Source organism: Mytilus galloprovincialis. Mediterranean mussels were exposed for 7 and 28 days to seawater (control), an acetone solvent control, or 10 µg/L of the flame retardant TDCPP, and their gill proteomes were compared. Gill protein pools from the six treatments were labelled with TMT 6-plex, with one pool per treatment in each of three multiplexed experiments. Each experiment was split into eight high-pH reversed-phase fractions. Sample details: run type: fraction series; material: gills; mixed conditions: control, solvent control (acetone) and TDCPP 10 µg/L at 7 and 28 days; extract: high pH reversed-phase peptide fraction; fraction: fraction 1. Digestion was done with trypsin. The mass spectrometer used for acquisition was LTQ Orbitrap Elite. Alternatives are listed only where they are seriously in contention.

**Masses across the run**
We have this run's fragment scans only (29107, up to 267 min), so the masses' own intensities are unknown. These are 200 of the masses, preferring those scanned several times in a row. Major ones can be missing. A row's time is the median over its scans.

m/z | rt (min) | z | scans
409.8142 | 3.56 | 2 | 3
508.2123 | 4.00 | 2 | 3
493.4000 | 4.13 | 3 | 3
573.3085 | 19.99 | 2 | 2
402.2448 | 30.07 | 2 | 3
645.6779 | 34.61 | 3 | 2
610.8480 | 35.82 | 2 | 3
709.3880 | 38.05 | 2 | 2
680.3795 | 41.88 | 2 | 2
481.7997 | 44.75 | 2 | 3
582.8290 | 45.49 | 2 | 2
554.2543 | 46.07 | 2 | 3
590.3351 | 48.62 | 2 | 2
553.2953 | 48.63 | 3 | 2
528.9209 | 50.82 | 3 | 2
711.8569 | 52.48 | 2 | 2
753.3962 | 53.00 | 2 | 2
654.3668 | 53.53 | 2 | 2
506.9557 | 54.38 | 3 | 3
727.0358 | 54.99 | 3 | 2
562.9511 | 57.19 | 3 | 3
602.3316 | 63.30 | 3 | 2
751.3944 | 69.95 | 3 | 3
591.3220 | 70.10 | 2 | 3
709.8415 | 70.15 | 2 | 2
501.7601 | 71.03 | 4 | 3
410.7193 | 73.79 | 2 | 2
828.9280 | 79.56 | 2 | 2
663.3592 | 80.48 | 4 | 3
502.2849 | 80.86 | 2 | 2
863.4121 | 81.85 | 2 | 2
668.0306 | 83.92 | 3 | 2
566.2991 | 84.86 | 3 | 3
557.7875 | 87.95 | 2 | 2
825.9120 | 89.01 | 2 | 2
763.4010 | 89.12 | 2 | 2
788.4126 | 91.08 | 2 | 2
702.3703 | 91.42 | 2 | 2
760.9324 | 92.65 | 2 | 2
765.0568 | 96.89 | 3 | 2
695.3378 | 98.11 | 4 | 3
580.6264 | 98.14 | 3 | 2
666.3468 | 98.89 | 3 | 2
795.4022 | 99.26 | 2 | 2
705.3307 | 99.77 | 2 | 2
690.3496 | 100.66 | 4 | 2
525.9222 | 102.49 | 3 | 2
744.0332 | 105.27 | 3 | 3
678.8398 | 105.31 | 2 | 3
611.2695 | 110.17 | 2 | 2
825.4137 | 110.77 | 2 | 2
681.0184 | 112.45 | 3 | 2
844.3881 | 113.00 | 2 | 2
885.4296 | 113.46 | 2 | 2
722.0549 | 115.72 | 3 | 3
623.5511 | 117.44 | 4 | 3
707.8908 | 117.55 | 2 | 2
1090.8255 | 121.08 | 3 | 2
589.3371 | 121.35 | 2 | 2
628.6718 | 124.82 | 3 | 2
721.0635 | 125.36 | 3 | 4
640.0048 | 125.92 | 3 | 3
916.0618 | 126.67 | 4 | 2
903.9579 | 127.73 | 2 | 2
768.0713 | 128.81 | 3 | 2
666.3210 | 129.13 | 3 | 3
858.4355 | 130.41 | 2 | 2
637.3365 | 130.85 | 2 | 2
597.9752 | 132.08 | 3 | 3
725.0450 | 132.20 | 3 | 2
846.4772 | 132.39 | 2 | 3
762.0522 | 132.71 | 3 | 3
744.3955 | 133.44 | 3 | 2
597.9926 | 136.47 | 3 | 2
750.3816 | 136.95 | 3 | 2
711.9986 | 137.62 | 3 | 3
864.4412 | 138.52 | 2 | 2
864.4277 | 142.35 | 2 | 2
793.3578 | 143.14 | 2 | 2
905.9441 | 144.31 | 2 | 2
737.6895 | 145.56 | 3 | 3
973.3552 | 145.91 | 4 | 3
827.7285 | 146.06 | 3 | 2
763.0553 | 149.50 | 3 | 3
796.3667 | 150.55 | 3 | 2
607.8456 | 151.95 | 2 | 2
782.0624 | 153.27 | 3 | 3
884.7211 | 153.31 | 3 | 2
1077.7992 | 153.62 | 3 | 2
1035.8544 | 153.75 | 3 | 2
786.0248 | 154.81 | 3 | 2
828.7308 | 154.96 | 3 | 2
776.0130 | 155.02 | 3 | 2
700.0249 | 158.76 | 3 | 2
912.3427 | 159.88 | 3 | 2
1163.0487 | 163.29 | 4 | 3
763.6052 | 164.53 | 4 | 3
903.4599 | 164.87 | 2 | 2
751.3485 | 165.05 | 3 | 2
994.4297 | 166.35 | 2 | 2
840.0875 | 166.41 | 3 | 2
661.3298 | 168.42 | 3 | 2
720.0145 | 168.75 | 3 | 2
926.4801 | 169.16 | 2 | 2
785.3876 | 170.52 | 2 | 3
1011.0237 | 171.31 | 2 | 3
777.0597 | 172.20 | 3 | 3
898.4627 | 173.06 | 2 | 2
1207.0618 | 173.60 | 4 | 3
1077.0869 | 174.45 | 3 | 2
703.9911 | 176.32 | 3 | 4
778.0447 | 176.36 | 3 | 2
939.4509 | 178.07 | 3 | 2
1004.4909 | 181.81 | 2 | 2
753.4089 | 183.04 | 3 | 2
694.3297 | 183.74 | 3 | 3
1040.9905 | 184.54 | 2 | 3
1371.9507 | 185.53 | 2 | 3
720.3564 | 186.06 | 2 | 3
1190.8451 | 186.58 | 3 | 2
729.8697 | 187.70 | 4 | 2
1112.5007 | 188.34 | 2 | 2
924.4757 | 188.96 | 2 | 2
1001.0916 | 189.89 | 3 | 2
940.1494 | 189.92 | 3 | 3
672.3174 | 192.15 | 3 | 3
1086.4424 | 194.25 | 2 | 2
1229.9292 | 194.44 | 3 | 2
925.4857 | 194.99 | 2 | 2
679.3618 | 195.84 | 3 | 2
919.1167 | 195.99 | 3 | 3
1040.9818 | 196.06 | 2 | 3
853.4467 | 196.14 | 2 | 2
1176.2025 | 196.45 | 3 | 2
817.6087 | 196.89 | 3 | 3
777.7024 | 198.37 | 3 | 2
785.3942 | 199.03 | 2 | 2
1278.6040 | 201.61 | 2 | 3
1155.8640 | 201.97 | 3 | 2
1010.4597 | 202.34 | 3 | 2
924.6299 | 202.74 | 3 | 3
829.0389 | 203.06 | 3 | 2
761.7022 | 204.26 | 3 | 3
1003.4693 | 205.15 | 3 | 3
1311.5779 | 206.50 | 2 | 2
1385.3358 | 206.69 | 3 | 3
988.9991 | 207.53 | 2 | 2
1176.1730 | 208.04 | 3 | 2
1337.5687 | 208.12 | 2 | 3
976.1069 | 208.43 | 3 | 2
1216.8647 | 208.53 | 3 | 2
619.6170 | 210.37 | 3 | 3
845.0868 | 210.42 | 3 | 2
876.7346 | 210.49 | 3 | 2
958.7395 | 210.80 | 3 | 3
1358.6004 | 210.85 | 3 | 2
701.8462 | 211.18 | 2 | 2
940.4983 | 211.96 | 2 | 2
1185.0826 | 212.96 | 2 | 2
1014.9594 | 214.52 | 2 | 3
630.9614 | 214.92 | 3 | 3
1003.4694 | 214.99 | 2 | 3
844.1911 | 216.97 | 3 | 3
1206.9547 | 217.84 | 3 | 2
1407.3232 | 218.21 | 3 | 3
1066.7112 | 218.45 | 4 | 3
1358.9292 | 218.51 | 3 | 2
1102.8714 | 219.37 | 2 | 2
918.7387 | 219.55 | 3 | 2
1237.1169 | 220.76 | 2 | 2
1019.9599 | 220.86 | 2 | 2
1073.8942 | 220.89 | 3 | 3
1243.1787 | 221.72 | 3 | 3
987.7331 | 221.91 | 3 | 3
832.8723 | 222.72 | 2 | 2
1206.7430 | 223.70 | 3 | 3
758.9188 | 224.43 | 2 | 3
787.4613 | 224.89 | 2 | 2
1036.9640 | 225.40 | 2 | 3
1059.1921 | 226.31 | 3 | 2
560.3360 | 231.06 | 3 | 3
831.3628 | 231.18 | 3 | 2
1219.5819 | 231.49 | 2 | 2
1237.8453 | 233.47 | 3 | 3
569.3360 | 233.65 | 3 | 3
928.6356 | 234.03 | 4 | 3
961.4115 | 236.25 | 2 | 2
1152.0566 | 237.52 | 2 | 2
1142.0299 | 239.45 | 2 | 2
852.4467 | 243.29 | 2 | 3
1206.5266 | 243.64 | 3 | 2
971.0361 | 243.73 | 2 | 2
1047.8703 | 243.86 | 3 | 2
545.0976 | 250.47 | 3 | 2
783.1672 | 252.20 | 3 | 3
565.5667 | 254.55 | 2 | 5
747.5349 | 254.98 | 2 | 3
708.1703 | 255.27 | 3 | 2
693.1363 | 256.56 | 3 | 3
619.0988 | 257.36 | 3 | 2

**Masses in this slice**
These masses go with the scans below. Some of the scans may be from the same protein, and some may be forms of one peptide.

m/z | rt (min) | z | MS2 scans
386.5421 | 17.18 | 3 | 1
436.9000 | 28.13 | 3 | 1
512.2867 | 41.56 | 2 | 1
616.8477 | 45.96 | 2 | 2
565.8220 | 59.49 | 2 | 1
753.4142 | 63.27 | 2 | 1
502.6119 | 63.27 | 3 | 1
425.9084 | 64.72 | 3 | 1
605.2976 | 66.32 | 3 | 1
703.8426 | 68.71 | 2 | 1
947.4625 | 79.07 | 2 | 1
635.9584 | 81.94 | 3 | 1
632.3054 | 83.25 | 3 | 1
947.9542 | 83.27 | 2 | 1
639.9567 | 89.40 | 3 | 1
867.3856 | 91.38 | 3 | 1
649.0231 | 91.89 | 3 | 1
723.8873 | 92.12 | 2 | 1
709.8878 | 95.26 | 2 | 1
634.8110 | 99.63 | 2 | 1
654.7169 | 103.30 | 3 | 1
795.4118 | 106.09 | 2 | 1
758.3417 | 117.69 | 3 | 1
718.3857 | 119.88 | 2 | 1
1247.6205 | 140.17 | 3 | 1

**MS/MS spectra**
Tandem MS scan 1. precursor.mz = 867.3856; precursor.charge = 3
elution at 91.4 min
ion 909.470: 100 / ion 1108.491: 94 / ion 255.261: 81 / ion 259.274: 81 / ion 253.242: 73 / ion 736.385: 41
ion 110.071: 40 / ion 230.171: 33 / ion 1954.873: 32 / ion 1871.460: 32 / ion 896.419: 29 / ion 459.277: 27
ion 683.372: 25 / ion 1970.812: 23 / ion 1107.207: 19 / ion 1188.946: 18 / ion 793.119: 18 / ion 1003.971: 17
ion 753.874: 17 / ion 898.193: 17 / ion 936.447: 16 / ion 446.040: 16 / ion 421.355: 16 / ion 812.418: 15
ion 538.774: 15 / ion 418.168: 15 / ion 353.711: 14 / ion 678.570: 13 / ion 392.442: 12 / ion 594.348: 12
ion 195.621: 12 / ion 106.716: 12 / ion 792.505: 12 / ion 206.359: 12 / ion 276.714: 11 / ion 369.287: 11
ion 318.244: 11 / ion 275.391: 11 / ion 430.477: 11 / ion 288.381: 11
Best match: (tmt)-AGTYNC(cam)PDHSDEDPEFC(cam)K(tmt)
Certainty: 0.90
Ions assigned:
- 110.071: H immonium
- 230.171: intact tag
- 459.277: b3
- 683.372: y3
- 736.385: b5
- 812.418: y4
- 896.419: b6
- 909.470: y5
- 1108.491: b8

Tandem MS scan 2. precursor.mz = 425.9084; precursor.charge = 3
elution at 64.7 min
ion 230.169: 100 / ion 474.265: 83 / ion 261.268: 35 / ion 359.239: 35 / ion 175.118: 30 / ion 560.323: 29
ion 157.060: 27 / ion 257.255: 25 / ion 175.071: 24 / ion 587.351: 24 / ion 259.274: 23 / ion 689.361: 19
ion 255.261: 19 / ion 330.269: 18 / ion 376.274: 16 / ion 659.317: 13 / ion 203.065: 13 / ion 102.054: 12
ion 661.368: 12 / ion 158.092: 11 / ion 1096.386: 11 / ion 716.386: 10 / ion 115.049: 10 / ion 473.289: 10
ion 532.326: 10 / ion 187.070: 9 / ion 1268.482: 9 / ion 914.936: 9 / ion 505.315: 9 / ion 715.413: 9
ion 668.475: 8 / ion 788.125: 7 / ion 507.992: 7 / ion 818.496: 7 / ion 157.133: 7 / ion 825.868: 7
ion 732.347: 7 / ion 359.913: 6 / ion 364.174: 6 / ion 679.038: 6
Best match: SDK(tmt)ELDAIR
Certainty: 0.50
Not ruled out: SDK(tmt)ELDALR (prob. 0.50)
Ions assigned for the leading candidate:
- 102.054: E immonium
- 158.092: y1-17
- 175.071: a2
- 175.118: y1
- 203.065: b2
- 230.169: intact tag
- 359.239: y3
- 474.265: y4
- 532.326: a3
- 560.323: b3
- 587.351: y5
- 661.368: a4
- 689.361: b4
- 715.413: internal DK(tmt)EL
- 716.386: y6

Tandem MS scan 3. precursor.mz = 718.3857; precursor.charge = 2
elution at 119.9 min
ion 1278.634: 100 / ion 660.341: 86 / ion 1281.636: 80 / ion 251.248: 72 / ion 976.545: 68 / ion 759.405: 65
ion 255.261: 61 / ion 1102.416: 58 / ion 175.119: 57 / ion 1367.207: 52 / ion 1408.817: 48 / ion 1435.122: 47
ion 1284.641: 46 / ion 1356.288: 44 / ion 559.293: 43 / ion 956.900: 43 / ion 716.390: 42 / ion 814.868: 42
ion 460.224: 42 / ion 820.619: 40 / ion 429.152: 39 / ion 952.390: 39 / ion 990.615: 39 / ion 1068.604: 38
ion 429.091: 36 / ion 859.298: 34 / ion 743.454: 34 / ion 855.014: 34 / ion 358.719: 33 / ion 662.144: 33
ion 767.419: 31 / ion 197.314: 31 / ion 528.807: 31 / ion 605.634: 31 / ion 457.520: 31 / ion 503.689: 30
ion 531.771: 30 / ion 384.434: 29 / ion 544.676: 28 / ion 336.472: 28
Best match: (tmt)-DDVTVPYIER
Certainty: 0.75
Ions assigned:
- 175.119: y1
- 460.224: b2
- 559.293: b3
- 660.341: b4
- 759.405: b5
- 976.545: y8

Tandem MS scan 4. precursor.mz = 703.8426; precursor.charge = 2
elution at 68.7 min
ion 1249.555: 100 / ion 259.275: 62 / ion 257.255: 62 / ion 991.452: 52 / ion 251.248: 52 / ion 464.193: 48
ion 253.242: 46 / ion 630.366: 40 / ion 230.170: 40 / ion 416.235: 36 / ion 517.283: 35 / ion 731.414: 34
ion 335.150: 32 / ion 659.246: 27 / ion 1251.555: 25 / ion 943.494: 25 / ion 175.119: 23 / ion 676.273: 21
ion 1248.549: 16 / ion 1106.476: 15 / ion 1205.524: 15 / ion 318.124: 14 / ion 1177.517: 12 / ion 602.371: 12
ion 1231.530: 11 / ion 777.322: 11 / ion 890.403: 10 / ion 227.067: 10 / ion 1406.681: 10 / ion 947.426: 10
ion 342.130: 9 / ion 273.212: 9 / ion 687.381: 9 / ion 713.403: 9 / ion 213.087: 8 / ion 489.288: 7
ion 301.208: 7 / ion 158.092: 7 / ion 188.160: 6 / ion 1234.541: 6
Best match: (tmt)-ADTLTPDEC(cam)R
Certainty: 0.99
Ions assigned:
- 158.092: y1-17
- 175.119: y1
- 213.087: internal PD
- 230.170: intact tag
- 273.212: a1
- 301.208: b1
- 318.124: y2-17
- 335.150: y2
- 342.130: internal PDE
- 416.235: b2
- 464.193: y3
- 489.288: a3
- 517.283: b3
- 602.371: a4
- 630.366: b4
- 659.246: y5-17
- 676.273: y5
- 713.403: b5-18
- 731.414: b5
- 777.322: y6
- 890.403: y7
- 943.494: b7
- 991.452: y8
- 1106.476: y9
- 1406.681: precursor

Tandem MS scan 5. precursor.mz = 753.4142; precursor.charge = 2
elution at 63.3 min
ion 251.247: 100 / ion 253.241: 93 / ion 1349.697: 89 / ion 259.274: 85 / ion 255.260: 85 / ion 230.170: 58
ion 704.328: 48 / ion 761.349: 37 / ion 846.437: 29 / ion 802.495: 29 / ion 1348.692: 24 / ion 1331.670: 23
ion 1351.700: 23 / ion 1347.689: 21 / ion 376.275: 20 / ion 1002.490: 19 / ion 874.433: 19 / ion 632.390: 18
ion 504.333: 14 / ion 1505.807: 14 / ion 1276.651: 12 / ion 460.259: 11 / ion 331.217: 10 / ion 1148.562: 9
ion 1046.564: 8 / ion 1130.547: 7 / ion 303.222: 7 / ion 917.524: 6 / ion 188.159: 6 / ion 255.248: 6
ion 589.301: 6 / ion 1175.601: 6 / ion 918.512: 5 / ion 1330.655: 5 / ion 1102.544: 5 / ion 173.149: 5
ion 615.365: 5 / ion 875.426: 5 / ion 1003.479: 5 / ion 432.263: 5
Best match: (tmt)-TEEDGIQQK(tmt)
Certainty: 0.99
Ions assigned:
- 230.170: intact tag
- 303.222: a1
- 331.217: b1
- 376.275: y1
- 432.263: a2
- 460.259: b2
- 504.333: y2
- 589.301: b3
- 615.365: y3-17
- 632.390: y3
- 704.328: b4
- 761.349: b5
- 802.495: y5
- 846.437: a6
- 874.433: b6
- 917.524: y6
- 1002.490: b7
- 1046.564: y7
- 1130.547: b8
- 1175.601: y8
- 1505.807: precursor

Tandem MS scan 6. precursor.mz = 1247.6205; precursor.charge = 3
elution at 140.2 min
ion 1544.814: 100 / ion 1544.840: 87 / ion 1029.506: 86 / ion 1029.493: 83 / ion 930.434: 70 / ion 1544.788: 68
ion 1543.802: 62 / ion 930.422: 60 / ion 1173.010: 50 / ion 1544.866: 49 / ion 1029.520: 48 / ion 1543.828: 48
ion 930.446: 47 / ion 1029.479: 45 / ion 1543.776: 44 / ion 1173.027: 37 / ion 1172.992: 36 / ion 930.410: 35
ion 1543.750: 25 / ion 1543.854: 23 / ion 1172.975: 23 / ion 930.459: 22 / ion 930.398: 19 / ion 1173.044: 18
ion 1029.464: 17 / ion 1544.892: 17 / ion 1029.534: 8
Best match: (tmt)-EQGEEQVPSTEELQEPGTPTGPPLEHIQEIGR
Certainty: 0.60
Ions assigned:
- 930.434: b6
- 1029.506: b7
- 1543.828: y14

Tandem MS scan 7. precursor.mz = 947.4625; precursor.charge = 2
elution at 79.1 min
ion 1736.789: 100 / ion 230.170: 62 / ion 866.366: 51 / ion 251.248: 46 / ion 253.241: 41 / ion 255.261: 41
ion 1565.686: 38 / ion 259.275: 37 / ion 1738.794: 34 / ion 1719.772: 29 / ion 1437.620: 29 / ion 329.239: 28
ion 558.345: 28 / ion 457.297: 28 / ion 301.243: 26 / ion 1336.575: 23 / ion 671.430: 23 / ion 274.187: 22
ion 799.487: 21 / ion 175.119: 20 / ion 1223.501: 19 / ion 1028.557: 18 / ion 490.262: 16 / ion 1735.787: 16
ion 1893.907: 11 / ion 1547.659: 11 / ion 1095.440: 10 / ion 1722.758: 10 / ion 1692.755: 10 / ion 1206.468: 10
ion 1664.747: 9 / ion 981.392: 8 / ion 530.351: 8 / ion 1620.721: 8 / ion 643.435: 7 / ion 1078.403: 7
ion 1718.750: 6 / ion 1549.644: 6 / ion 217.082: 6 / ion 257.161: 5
Best match: (tmt)-VQTLQNDC(cam)SESEVR
Certainty: 0.99
Ions assigned:
- 175.119: y1
- 217.082: internal SE
- 230.170: intact tag
- 257.161: y2-17
- 274.187: y2
- 301.243: a1
- 329.239: b1
- 457.297: b2
- 490.262: y4
- 530.351: a3
- 558.345: b3
- 643.435: a4
- 671.430: b4
- 799.487: b5
- 866.366: y7
- 981.392: y8
- 1028.557: b7
- 1078.403: y9-17
- 1095.440: y9
- 1206.468: y10-17
- 1223.501: y10
- 1336.575: y11
- 1437.620: y12
- 1565.686: y13
- 1893.907: precursor

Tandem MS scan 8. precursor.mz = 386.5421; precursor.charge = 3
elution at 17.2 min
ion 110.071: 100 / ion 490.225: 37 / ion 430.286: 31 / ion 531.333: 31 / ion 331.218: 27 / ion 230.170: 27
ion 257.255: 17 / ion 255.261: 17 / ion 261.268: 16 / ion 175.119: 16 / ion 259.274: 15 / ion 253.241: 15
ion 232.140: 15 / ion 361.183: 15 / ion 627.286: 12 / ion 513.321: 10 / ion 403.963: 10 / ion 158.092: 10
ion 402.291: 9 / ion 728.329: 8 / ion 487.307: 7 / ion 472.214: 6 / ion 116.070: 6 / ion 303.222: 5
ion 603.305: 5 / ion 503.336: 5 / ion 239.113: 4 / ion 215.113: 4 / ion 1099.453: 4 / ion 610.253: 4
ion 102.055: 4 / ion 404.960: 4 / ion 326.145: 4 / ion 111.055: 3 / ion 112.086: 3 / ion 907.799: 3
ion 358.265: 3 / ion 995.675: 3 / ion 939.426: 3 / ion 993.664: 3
Best match: (tmt)-TVTHEEGR
Certainty: 0.99
Ions assigned:
- 102.055: E immonium
- 110.071: H immonium
- 112.086: R-17 immonium
- 158.092: y1-17
- 175.119: y1
- 215.113: y2-17
- 230.170: intact tag
- 232.140: y2
- 239.113: internal TH
- 303.222: a1
- 331.218: b1
- 361.183: y3
- 402.291: a2
- 430.286: b2
- 472.214: y4-18
- 490.225: y4
- 503.336: a3
- 513.321: b3-18
- 531.333: b3
- 610.253: y5-17
- 627.286: y5
- 728.329: y6

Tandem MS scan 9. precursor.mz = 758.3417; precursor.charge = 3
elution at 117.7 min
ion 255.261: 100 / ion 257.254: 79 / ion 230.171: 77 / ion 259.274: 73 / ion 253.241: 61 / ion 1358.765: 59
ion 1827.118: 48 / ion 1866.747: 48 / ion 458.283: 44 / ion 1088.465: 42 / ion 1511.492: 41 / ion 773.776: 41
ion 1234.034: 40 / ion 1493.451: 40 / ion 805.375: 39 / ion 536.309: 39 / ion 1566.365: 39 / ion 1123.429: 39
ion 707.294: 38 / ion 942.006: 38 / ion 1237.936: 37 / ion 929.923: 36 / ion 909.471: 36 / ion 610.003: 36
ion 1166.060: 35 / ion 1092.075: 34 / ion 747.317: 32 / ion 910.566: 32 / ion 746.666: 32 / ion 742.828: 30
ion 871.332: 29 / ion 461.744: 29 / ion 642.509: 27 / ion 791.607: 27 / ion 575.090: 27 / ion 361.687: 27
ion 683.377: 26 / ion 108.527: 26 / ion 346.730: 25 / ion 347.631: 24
Best match: (tmt)-IDC(cam)ADNSDEDPEFC(cam)K(tmt)
Certainty: 0.90
Ions assigned:
- 230.171: intact tag
- 458.283: b2
- 536.309: y2
- 683.377: y3
- 909.471: y5

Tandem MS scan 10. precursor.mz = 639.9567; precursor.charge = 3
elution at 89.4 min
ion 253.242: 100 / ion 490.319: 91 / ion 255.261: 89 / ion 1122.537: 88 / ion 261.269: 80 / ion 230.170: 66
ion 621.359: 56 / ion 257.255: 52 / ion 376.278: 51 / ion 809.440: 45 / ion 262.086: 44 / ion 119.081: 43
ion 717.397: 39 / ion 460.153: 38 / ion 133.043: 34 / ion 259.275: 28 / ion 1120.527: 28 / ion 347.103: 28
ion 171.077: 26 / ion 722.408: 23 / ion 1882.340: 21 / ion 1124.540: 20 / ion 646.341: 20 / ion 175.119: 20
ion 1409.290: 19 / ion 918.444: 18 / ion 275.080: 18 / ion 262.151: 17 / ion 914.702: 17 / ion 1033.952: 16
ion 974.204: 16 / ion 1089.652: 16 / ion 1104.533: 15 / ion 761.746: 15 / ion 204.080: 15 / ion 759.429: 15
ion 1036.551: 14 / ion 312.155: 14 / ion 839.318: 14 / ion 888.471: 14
Best match: TC(cam)ESIC(cam)ADATSTMNK(tmt)
Certainty: 0.90
Ions assigned:
- 133.043: C(cam) immonium
- 230.170: intact tag
- 262.086: b2
- 347.103: internal C(cam)AD
- 376.278: y1
- 460.153: b4-18
- 490.319: y2
- 621.359: y3
- 722.408: y4
- 809.440: y5

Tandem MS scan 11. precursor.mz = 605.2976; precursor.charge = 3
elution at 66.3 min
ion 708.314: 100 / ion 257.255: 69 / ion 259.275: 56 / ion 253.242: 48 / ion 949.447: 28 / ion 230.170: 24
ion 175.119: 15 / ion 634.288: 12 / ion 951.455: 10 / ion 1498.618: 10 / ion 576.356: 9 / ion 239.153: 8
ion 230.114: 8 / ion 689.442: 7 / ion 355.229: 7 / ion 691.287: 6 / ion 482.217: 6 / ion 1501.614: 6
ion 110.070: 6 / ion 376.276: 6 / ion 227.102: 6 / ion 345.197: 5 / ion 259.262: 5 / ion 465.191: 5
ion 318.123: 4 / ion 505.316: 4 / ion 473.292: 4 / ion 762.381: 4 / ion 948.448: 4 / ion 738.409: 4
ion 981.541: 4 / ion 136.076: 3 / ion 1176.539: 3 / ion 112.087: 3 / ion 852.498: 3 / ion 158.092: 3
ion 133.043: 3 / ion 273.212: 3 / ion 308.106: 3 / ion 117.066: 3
Best match: (tmt)-DSSDK(tmt)DPEFC(cam)R
Certainty: 0.99
Ions assigned:
- 112.087: R-17 immonium
- 133.043: C(cam) immonium
- 158.092: y1-17
- 175.119: y1
- 230.170: intact tag
- 318.123: y2-17
- 345.197: b1
- 465.191: y3-17
- 482.217: y3
- 634.288: b4
- 691.287: y5-17
- 708.314: y5

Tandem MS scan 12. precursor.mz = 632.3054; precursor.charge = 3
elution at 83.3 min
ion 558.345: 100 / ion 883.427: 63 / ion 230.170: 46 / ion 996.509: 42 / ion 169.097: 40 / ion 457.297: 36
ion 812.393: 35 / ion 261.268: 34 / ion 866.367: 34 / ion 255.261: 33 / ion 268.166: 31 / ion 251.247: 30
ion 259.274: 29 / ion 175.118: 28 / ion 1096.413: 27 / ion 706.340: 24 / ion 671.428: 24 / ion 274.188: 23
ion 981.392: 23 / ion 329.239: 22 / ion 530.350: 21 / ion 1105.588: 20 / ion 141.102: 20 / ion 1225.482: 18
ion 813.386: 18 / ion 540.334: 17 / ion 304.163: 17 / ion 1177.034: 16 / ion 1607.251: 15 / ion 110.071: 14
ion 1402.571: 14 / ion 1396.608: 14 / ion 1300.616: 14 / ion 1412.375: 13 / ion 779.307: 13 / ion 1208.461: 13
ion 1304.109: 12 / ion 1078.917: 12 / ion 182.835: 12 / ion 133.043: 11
Against scan 7, this peptide measures about 0.98 Da heavier. Shared peaks include that scan's b1, b2, b3, b4, y1, y2, y7 and y8. Moved by the same mass: that scan's y9 to 1096.413.
Best match: (tmt)-VQTLQN(deam)DC(cam)SESEVR
Certainty: 0.90
Ions assigned:
- 133.043: C(cam) immonium
- 175.118: y1
- 230.170: intact tag
- 274.188: y2
- 329.239: b1
- 457.297: b2
- 530.350: a3
- 540.334: b3-18
- 558.345: b3
- 671.428: b4
- 706.340: y6
- 866.367: y7
- 981.392: y8
- 1096.413: y9

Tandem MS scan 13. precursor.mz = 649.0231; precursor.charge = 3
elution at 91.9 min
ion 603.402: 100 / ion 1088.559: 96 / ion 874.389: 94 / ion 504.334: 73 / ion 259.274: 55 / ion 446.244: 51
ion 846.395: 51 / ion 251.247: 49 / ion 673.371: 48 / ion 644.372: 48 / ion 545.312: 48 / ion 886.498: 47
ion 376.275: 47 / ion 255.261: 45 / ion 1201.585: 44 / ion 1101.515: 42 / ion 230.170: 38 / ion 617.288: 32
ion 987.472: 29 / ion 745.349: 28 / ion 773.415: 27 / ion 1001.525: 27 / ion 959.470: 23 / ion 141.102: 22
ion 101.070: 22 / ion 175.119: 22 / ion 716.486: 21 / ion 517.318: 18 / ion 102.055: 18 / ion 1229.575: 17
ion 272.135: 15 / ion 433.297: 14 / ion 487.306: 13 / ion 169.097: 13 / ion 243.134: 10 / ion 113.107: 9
Best match: RTETEQELNQIVQK(tmt)
Certainty: 0.99
Ions assigned:
- 101.070: Q immonium
- 102.055: E immonium
- 230.170: intact tag
- 376.275: y1
- 487.306: y2-17
- 504.334: y2
- 603.402: y3
- 617.288: b5
- 716.486: y4
- 745.349: b6
- 846.395: a7
- 874.389: b7
- 987.472: b8
- 1101.515: b9
- 1201.585: a10
- 1229.575: b10

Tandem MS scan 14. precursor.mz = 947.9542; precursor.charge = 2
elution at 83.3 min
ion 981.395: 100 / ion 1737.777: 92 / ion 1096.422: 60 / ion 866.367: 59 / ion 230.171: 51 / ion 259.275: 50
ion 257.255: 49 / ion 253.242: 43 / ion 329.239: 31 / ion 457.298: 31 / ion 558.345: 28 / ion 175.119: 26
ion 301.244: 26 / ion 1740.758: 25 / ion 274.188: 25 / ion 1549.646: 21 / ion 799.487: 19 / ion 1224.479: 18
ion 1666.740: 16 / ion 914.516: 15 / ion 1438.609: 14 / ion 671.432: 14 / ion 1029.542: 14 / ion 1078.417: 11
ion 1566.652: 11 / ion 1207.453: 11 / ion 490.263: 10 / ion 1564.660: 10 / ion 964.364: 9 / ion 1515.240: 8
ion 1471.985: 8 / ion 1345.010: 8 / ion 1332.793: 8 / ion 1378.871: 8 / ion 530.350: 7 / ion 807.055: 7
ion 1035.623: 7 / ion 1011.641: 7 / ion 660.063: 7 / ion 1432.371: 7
The same neutral mass as scan 12, at another charge and at about the same time. The peaks in common include scan 12's b2, b3, b4, y1, y2, y7, y8 and y9.
Best match: (tmt)-VQTLQN(deam)DC(cam)SESEVR
Certainty: 0.99
Ions assigned:
- 175.119: y1
- 230.171: intact tag
- 274.188: y2
- 301.244: a1
- 329.239: b1
- 457.298: b2
- 490.263: y4
- 530.350: a3
- 558.345: b3
- 671.432: b4
- 799.487: b5
- 866.367: y7
- 914.516: b6
- 964.364: y8-17
- 981.395: y8
- 1029.542: b7
- 1078.417: y9-18
- 1096.422: y9
- 1207.453: y10-17
- 1224.479: y10
- 1438.609: y12
- 1549.646: y13-17

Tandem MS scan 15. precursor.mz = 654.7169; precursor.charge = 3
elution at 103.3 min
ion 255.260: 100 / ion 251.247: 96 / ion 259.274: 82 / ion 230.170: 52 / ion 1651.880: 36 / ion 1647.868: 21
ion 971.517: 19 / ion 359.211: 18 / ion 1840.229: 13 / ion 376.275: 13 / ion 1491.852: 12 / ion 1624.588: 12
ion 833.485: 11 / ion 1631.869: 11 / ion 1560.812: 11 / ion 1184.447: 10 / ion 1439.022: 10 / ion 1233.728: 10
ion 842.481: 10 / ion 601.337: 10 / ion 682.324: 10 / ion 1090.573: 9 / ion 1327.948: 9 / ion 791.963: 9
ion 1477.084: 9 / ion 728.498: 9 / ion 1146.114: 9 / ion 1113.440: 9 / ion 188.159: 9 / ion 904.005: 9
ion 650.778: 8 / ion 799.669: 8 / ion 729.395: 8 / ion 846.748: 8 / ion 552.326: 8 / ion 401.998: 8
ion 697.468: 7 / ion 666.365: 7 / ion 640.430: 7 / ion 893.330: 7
Best match: (tmt)-EIEQLEEEK(tmt)K(tmt)
Certainty: 0.90
Ions assigned:
- 230.170: intact tag
- 359.211: b1
- 376.275: y1
- 601.337: b3
- 729.395: b4
- 842.481: b5
- 971.517: b6

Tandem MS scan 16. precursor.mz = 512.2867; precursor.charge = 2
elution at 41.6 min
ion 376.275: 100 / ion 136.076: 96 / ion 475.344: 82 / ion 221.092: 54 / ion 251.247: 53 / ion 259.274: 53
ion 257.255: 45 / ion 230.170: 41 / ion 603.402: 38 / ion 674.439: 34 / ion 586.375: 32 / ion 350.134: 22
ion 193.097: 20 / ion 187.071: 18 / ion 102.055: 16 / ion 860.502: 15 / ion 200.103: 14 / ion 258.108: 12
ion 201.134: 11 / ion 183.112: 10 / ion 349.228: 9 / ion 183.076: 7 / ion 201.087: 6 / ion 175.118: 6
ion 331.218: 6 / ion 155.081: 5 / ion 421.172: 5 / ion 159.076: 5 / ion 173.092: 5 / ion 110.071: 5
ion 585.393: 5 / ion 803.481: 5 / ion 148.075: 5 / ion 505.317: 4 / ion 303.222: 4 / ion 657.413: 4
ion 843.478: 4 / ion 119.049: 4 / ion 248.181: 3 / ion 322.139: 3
Best match: YGEAQVK(tmt)
Certainty: 0.99
Ions assigned:
- 102.055: E immonium
- 136.076: Y immonium
- 159.076: internal GE-28
- 173.092: internal EA-28
- 183.076: internal EA-18
- 187.071: internal GE
- 193.097: a2
- 200.103: internal AQ
- 201.087: internal EA
- 221.092: b2
- 230.170: intact tag
- 258.108: internal GEA
- 322.139: a3
- 350.134: b3
- 376.275: y1
- 421.172: b4
- 475.344: y2
- 585.393: y3-18
- 586.375: y3-17
- 603.402: y3
- 657.413: y4-17
- 674.439: y4
- 803.481: y5
- 843.478: y6-17
- 860.502: y6

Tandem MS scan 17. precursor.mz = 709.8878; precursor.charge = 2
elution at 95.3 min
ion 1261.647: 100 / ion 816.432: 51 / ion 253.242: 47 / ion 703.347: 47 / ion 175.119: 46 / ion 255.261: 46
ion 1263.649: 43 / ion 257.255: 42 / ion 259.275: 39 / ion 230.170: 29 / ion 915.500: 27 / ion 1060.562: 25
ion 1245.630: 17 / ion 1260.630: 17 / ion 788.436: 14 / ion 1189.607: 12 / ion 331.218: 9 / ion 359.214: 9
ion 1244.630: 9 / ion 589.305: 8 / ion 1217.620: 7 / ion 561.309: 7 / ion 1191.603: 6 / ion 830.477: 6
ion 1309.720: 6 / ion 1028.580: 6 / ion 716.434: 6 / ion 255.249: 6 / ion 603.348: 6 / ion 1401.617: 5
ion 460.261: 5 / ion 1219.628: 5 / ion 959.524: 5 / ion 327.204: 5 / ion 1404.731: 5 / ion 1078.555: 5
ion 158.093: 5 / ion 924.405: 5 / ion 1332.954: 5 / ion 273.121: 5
Best match: (tmt)-ETENLVLTDR
Certainty: 0.99
Ions assigned:
- 158.093: y1-17
- 175.119: y1
- 230.170: intact tag
- 273.121: y2-17
- 327.204: internal NLV
- 331.218: a1
- 359.214: b1
- 460.261: b2
- 561.309: a3
- 589.305: b3
- 603.348: y5
- 703.347: b4
- 716.434: y6
- 788.436: a5
- 816.432: b5
- 830.477: y7
- 915.500: b6
- 959.524: y8
- 1028.580: b7
- 1060.562: y9

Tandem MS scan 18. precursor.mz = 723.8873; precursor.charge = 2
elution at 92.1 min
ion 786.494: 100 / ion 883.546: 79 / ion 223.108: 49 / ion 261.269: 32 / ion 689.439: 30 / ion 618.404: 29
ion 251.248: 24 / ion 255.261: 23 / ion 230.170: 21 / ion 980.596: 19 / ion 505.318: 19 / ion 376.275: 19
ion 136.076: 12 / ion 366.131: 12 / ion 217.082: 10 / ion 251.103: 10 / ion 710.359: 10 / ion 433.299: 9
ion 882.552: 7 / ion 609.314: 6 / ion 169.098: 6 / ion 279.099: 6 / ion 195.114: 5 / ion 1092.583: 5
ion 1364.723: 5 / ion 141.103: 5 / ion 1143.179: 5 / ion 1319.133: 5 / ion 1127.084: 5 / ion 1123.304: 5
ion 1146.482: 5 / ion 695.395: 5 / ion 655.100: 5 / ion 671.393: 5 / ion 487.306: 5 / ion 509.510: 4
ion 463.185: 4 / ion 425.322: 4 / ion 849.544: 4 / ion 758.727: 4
Best match: SYDTPPPALEK(tmt)
Certainty: 0.99
Ions assigned:
- 136.076: Y immonium
- 141.103: internal PA-28
- 169.098: internal PA
- 195.114: internal PP
- 217.082: internal DT
- 223.108: a2
- 230.170: intact tag
- 251.103: b2
- 279.099: internal YD
- 366.131: b3
- 376.275: y1
- 487.306: y2-18
- 505.318: y2
- 618.404: y3
- 689.439: y4
- 786.494: y5
- 883.546: y6
- 980.596: y7

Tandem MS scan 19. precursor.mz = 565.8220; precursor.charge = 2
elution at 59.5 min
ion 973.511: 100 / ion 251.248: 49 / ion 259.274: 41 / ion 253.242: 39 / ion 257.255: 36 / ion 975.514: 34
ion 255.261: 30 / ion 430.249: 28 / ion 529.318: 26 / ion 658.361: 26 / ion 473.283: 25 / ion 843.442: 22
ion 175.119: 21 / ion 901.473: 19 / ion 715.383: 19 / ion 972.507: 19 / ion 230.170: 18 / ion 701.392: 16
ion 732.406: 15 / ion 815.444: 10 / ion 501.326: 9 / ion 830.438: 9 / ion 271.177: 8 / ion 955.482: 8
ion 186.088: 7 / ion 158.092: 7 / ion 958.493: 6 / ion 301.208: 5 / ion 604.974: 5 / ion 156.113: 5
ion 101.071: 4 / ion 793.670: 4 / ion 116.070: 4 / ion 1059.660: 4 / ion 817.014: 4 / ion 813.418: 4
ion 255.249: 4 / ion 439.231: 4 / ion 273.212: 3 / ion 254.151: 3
Best match: (tmt)-AEVEGQLR
Certainty: 0.99
Ions assigned:
- 101.071: Q immonium
- 158.092: y1-17
- 175.119: y1
- 230.170: intact tag
- 271.177: y2-17
- 273.212: a1
- 301.208: b1
- 430.249: b2
- 473.283: y4
- 501.326: a3
- 529.318: b3
- 658.361: b4
- 701.392: y6
- 715.383: b5
- 813.418: y7-17
- 815.444: a6
- 830.438: y7
- 843.442: b6

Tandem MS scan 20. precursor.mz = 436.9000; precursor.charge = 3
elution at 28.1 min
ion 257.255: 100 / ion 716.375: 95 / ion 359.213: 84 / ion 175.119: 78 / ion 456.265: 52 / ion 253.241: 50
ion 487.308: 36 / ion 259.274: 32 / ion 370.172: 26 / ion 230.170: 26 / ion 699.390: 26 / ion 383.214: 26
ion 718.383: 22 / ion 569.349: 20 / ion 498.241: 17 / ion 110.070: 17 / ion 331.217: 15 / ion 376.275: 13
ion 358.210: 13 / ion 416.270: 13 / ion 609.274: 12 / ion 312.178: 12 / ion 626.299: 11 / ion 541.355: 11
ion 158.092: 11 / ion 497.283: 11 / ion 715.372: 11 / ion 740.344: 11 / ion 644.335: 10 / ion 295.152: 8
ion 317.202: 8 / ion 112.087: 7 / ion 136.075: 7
Best match: (tmt)-EPINQDAHR
Certainty: 0.99
Ions assigned:
- 110.070: H immonium
- 112.087: R-17 immonium
- 158.092: y1-17
- 175.119: y1
- 230.170: intact tag
- 295.152: y2-17
- 312.178: y2
- 331.217: a1
- 359.213: b1
- 383.214: y3
- 456.265: b2
- 498.241: y4
- 541.355: a3
- 569.349: b3
- 609.274: y5-17
- 626.299: y5
- 740.344: y6

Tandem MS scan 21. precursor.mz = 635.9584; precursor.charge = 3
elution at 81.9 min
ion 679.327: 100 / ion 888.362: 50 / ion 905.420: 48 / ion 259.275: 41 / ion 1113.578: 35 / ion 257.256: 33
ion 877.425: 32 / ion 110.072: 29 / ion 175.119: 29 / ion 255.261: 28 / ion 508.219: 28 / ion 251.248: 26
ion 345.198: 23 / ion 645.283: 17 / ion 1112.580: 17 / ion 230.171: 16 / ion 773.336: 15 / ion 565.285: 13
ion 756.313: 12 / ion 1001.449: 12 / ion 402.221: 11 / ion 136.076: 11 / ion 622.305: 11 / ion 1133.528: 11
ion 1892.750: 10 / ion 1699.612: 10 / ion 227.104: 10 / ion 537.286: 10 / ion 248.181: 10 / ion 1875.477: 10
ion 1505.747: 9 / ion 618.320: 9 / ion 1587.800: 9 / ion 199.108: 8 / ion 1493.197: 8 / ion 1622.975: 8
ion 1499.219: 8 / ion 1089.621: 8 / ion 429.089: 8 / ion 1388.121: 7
Best match: (tmt)-N(deam)GYGGPEIDQHSMDR
Certainty: 0.99
Ions assigned:
- 110.072: H immonium
- 136.076: Y immonium
- 175.119: y1
- 199.108: internal PE-28
- 227.104: internal PE
- 230.171: intact tag
- 345.198: b1
- 402.221: b2
- 508.219: y4
- 537.286: a3
- 565.285: b3
- 622.305: b4
- 645.283: y5
- 679.327: b5
- 756.313: y6-17
- 773.336: y6
- 877.425: a7
- 888.362: y7
- 905.420: b7
- 1001.449: y8
- 1133.528: b9

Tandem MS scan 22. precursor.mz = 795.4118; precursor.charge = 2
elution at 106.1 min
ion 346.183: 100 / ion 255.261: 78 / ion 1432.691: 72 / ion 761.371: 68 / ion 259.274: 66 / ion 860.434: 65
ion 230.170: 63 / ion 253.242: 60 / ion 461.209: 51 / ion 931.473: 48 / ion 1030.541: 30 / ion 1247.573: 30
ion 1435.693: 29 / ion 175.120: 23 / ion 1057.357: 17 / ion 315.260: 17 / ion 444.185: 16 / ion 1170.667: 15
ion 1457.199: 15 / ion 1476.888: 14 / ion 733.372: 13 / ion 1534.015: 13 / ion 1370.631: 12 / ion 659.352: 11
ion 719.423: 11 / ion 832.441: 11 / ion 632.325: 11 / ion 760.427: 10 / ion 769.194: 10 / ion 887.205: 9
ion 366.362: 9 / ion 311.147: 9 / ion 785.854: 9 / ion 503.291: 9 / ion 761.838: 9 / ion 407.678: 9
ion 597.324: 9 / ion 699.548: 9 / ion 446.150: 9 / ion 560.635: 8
Best match: (tmt)-IC(cam)EEVAVVN(deam)GNR
Certainty: 0.99
Ions assigned:
- 175.120: y1
- 230.170: intact tag
- 315.260: a1
- 346.183: y3
- 444.185: y4-17
- 461.209: y4
- 503.291: b2
- 632.325: b3
- 659.352: y6
- 733.372: a4
- 761.371: b4
- 832.441: a5
- 860.434: b5
- 931.473: b6
- 1030.541: b7
- 1247.573: y11

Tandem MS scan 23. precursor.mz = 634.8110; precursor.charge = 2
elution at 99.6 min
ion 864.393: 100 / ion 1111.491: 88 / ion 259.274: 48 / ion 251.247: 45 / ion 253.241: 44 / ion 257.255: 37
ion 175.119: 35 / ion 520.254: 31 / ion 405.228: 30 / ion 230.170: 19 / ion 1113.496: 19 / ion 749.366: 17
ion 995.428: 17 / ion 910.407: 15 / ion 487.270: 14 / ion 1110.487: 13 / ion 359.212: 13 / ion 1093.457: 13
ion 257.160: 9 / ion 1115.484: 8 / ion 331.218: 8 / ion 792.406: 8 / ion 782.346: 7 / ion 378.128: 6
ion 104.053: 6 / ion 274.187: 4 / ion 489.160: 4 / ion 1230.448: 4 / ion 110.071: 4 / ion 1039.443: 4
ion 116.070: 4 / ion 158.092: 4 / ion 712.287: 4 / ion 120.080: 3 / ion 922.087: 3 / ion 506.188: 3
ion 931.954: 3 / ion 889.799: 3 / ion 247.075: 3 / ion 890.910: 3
Best match: (tmt)-EQFDDMVR
Certainty: 0.99
Ions assigned:
- 104.053: M immonium
- 120.080: F immonium
- 158.092: y1-17
- 175.119: y1
- 230.170: intact tag
- 247.075: internal DM
- 257.160: y2-17
- 274.187: y2
- 331.218: a1
- 359.212: b1
- 378.128: internal FDD
- 405.228: y3
- 487.270: b2
- 506.188: internal QFDD
- 520.254: y4
- 749.366: b4
- 782.346: y6
- 864.393: b5
- 910.407: y7
- 995.428: b6

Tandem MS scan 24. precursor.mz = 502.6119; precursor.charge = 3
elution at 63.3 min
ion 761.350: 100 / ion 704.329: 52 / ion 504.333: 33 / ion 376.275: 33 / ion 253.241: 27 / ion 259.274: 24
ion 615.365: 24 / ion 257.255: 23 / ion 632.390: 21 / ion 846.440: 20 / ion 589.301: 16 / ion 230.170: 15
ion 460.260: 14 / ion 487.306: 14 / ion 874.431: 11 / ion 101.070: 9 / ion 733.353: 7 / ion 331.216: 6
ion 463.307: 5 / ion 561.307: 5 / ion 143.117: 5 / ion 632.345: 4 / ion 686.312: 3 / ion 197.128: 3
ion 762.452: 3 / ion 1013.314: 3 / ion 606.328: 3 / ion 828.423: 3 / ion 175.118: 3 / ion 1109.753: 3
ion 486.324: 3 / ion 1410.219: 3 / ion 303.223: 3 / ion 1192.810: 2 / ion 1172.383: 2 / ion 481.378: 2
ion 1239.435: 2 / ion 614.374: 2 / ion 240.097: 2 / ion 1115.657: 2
Same neutral mass as scan 5, at another charge and at about the same time. The peaks in common include scan 5's b2, b3, b4, b5, b6, y1, y2 and y3.
Best match: (tmt)-TEEDGIQQK(tmt)
Certainty: 0.99
Ions assigned:
- 101.070: Q immonium
- 230.170: intact tag
- 303.223: a1
- 331.216: b1
- 376.275: y1
- 460.260: b2
- 486.324: y2-18
- 487.306: y2-17
- 504.333: y2
- 561.307: a3
- 589.301: b3
- 615.365: y3-17
- 632.390: y3
- 686.312: b4-18
- 704.329: b4
- 733.353: a5
- 761.350: b5
- 846.440: a6
- 874.431: b6

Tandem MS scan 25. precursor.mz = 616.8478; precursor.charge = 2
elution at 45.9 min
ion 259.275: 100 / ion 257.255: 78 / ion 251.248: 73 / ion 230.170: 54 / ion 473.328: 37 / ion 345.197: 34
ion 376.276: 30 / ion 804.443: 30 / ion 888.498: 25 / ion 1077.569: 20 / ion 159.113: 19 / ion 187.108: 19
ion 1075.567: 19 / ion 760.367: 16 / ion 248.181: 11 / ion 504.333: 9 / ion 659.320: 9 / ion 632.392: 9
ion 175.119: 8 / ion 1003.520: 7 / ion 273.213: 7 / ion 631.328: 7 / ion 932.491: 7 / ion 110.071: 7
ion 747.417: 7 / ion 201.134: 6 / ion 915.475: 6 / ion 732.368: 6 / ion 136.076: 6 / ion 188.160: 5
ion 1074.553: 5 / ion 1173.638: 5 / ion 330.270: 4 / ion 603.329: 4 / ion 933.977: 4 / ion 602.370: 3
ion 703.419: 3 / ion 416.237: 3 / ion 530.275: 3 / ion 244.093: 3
Best match: (tmt)-N(deam)ANTEPK(tmt)
Certainty: 0.99
Ions assigned:
- 230.170: intact tag
- 345.197: b1
- 376.276: y1
- 416.237: b2
- 473.328: y2
- 530.275: b3
- 602.370: y3
- 603.329: a4
- 631.328: b4
- 703.419: y4
- 732.368: a5
- 760.367: b5
- 888.498: y6

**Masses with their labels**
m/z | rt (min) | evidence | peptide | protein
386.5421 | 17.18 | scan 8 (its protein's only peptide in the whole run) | (tmt)-TVTHEEGR | Ras-related protein Rab-25 (A0A8B6D857) (rests on one peptide)
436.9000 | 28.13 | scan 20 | (tmt)-EPINQDAHR | Epidermal growth factor receptor kinase substrate 8 (A0A8B6GM34)
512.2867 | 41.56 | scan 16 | YGEAQVK(tmt) | phosphoglycerate mutase (2,3-diphosphoglycerate-dependent) (A0A8B6FA55)
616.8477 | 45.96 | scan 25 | (tmt)-N(deam)ANTEPK(tmt) | UDP-N-acetylglucosamine diphosphorylase (A0A8B6DNN5)
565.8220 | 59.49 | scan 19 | (tmt)-AEVEGQLR | Rootletin (A0A8B6DRF6)
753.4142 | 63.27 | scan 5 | (tmt)-TEEDGIQQK(tmt) | Rootletin (A0A8B6DRF6)
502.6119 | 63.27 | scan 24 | (tmt)-TEEDGIQQK(tmt) | Rootletin (A0A8B6DRF6)
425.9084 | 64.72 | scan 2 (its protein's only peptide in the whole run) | SDK(tmt)ELDAIR (I or L uncertain) | Xaa-Pro dipeptidase (A0A8B6H1I8) (rests on one peptide)
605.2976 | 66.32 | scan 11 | (tmt)-DSSDK(tmt)DPEFC(cam)R | Uncharacterized protein (A0A8B6BZV6)
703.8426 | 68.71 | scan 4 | (tmt)-ADTLTPDEC(cam)R | Septin 7 (A0A8B6EAT0)
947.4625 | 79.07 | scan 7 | (tmt)-VQTLQNDC(cam)SESEVR | Rootletin (A0A8B6DRF6)
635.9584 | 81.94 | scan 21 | (tmt)-N(deam)GYGGPEIDQHSMDR | Epidermal growth factor receptor kinase substrate 8 (A0A8B6GM34)
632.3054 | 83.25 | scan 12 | (tmt)-VQTLQN(deam)DC(cam)SESEVR | Rootletin (A0A8B6DRF6)
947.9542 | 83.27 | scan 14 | (tmt)-VQTLQN(deam)DC(cam)SESEVR | Rootletin (A0A8B6DRF6)
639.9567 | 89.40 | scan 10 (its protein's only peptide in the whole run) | TC(cam)ESIC(cam)ADATSTMNK(tmt) | Secreted protein (A0A8B6EPU2) (rests on one peptide)
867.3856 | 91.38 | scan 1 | (tmt)-AGTYNC(cam)PDHSDEDPEFC(cam)K(tmt) | a variant or close relative of Uncharacterized protein (A0A8B6BZV6)
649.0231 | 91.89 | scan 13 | RTETEQELNQIVQK(tmt) | Rootletin (A0A8B6DRF6)
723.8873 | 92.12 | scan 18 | SYDTPPPALEK(tmt) | phosphoglycerate mutase (2,3-diphosphoglycerate-dependent) (A0A8B6FA55)
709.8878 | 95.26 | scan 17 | (tmt)-ETENLVLTDR | Rootletin (A0A8B6DRF6)
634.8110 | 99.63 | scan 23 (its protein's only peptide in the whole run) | (tmt)-EQFDDMVR | Ropporin-1-like protein (A0A8B6FG53) (rests on one peptide)
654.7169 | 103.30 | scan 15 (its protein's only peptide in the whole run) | (tmt)-EIEQLEEEK(tmt)K(tmt) | DPY30 domain-containing protein (A0A8B6HE47) (rests on one peptide)
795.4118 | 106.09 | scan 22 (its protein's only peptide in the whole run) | (tmt)-IC(cam)EEVAVVN(deam)GNR | Uncharacterized protein (A0A8B6DP87) (rests on one peptide)
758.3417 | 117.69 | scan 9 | (tmt)-IDC(cam)ADNSDEDPEFC(cam)K(tmt) | Uncharacterized protein (A0A8B6BZV6)
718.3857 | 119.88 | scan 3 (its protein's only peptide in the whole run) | (tmt)-DDVTVPYIER (uncertain) | Lebercilin domain-containing protein (A0A8B6E9Q6), if the peptide is right (rests on one peptide)
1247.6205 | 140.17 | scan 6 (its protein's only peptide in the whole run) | (tmt)-EQGEEQVPSTEELQEPGTPTGPPLEHIQEIGR (uncertain) | Bax, if the peptide is right (rests on one peptide)

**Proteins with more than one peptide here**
- Scans 1, 9 and 11: 3 peptides of Uncharacterized protein (MGAL_10B077682, A0A8B6BZV6) or of its close relatives.
- Scans 5, 7, 12, 13, 14, 17, 19 and 24: 5 peptides of Rootletin (MGAL_10B000947, A0A8B6DRF6). These scans cover residues 5-14, 46-54, 120-133, 135-142 and 151-164 of its 210 residues.
- Scans 16 and 18: 2 peptides of phosphoglycerate mutase (2,3-diphosphoglycerate-dependent) (MGAL_10B040287, A0A8B6FA55). These scans cover residues 107-113 and 118-128 of its 251 residues.
- Scans 20 and 21: 2 peptides of Epidermal growth factor receptor kinase substrate 8 (MGAL_10B049922, A0A8B6GM34). These scans cover residues 31-45 and 500-508 of its 940 residues.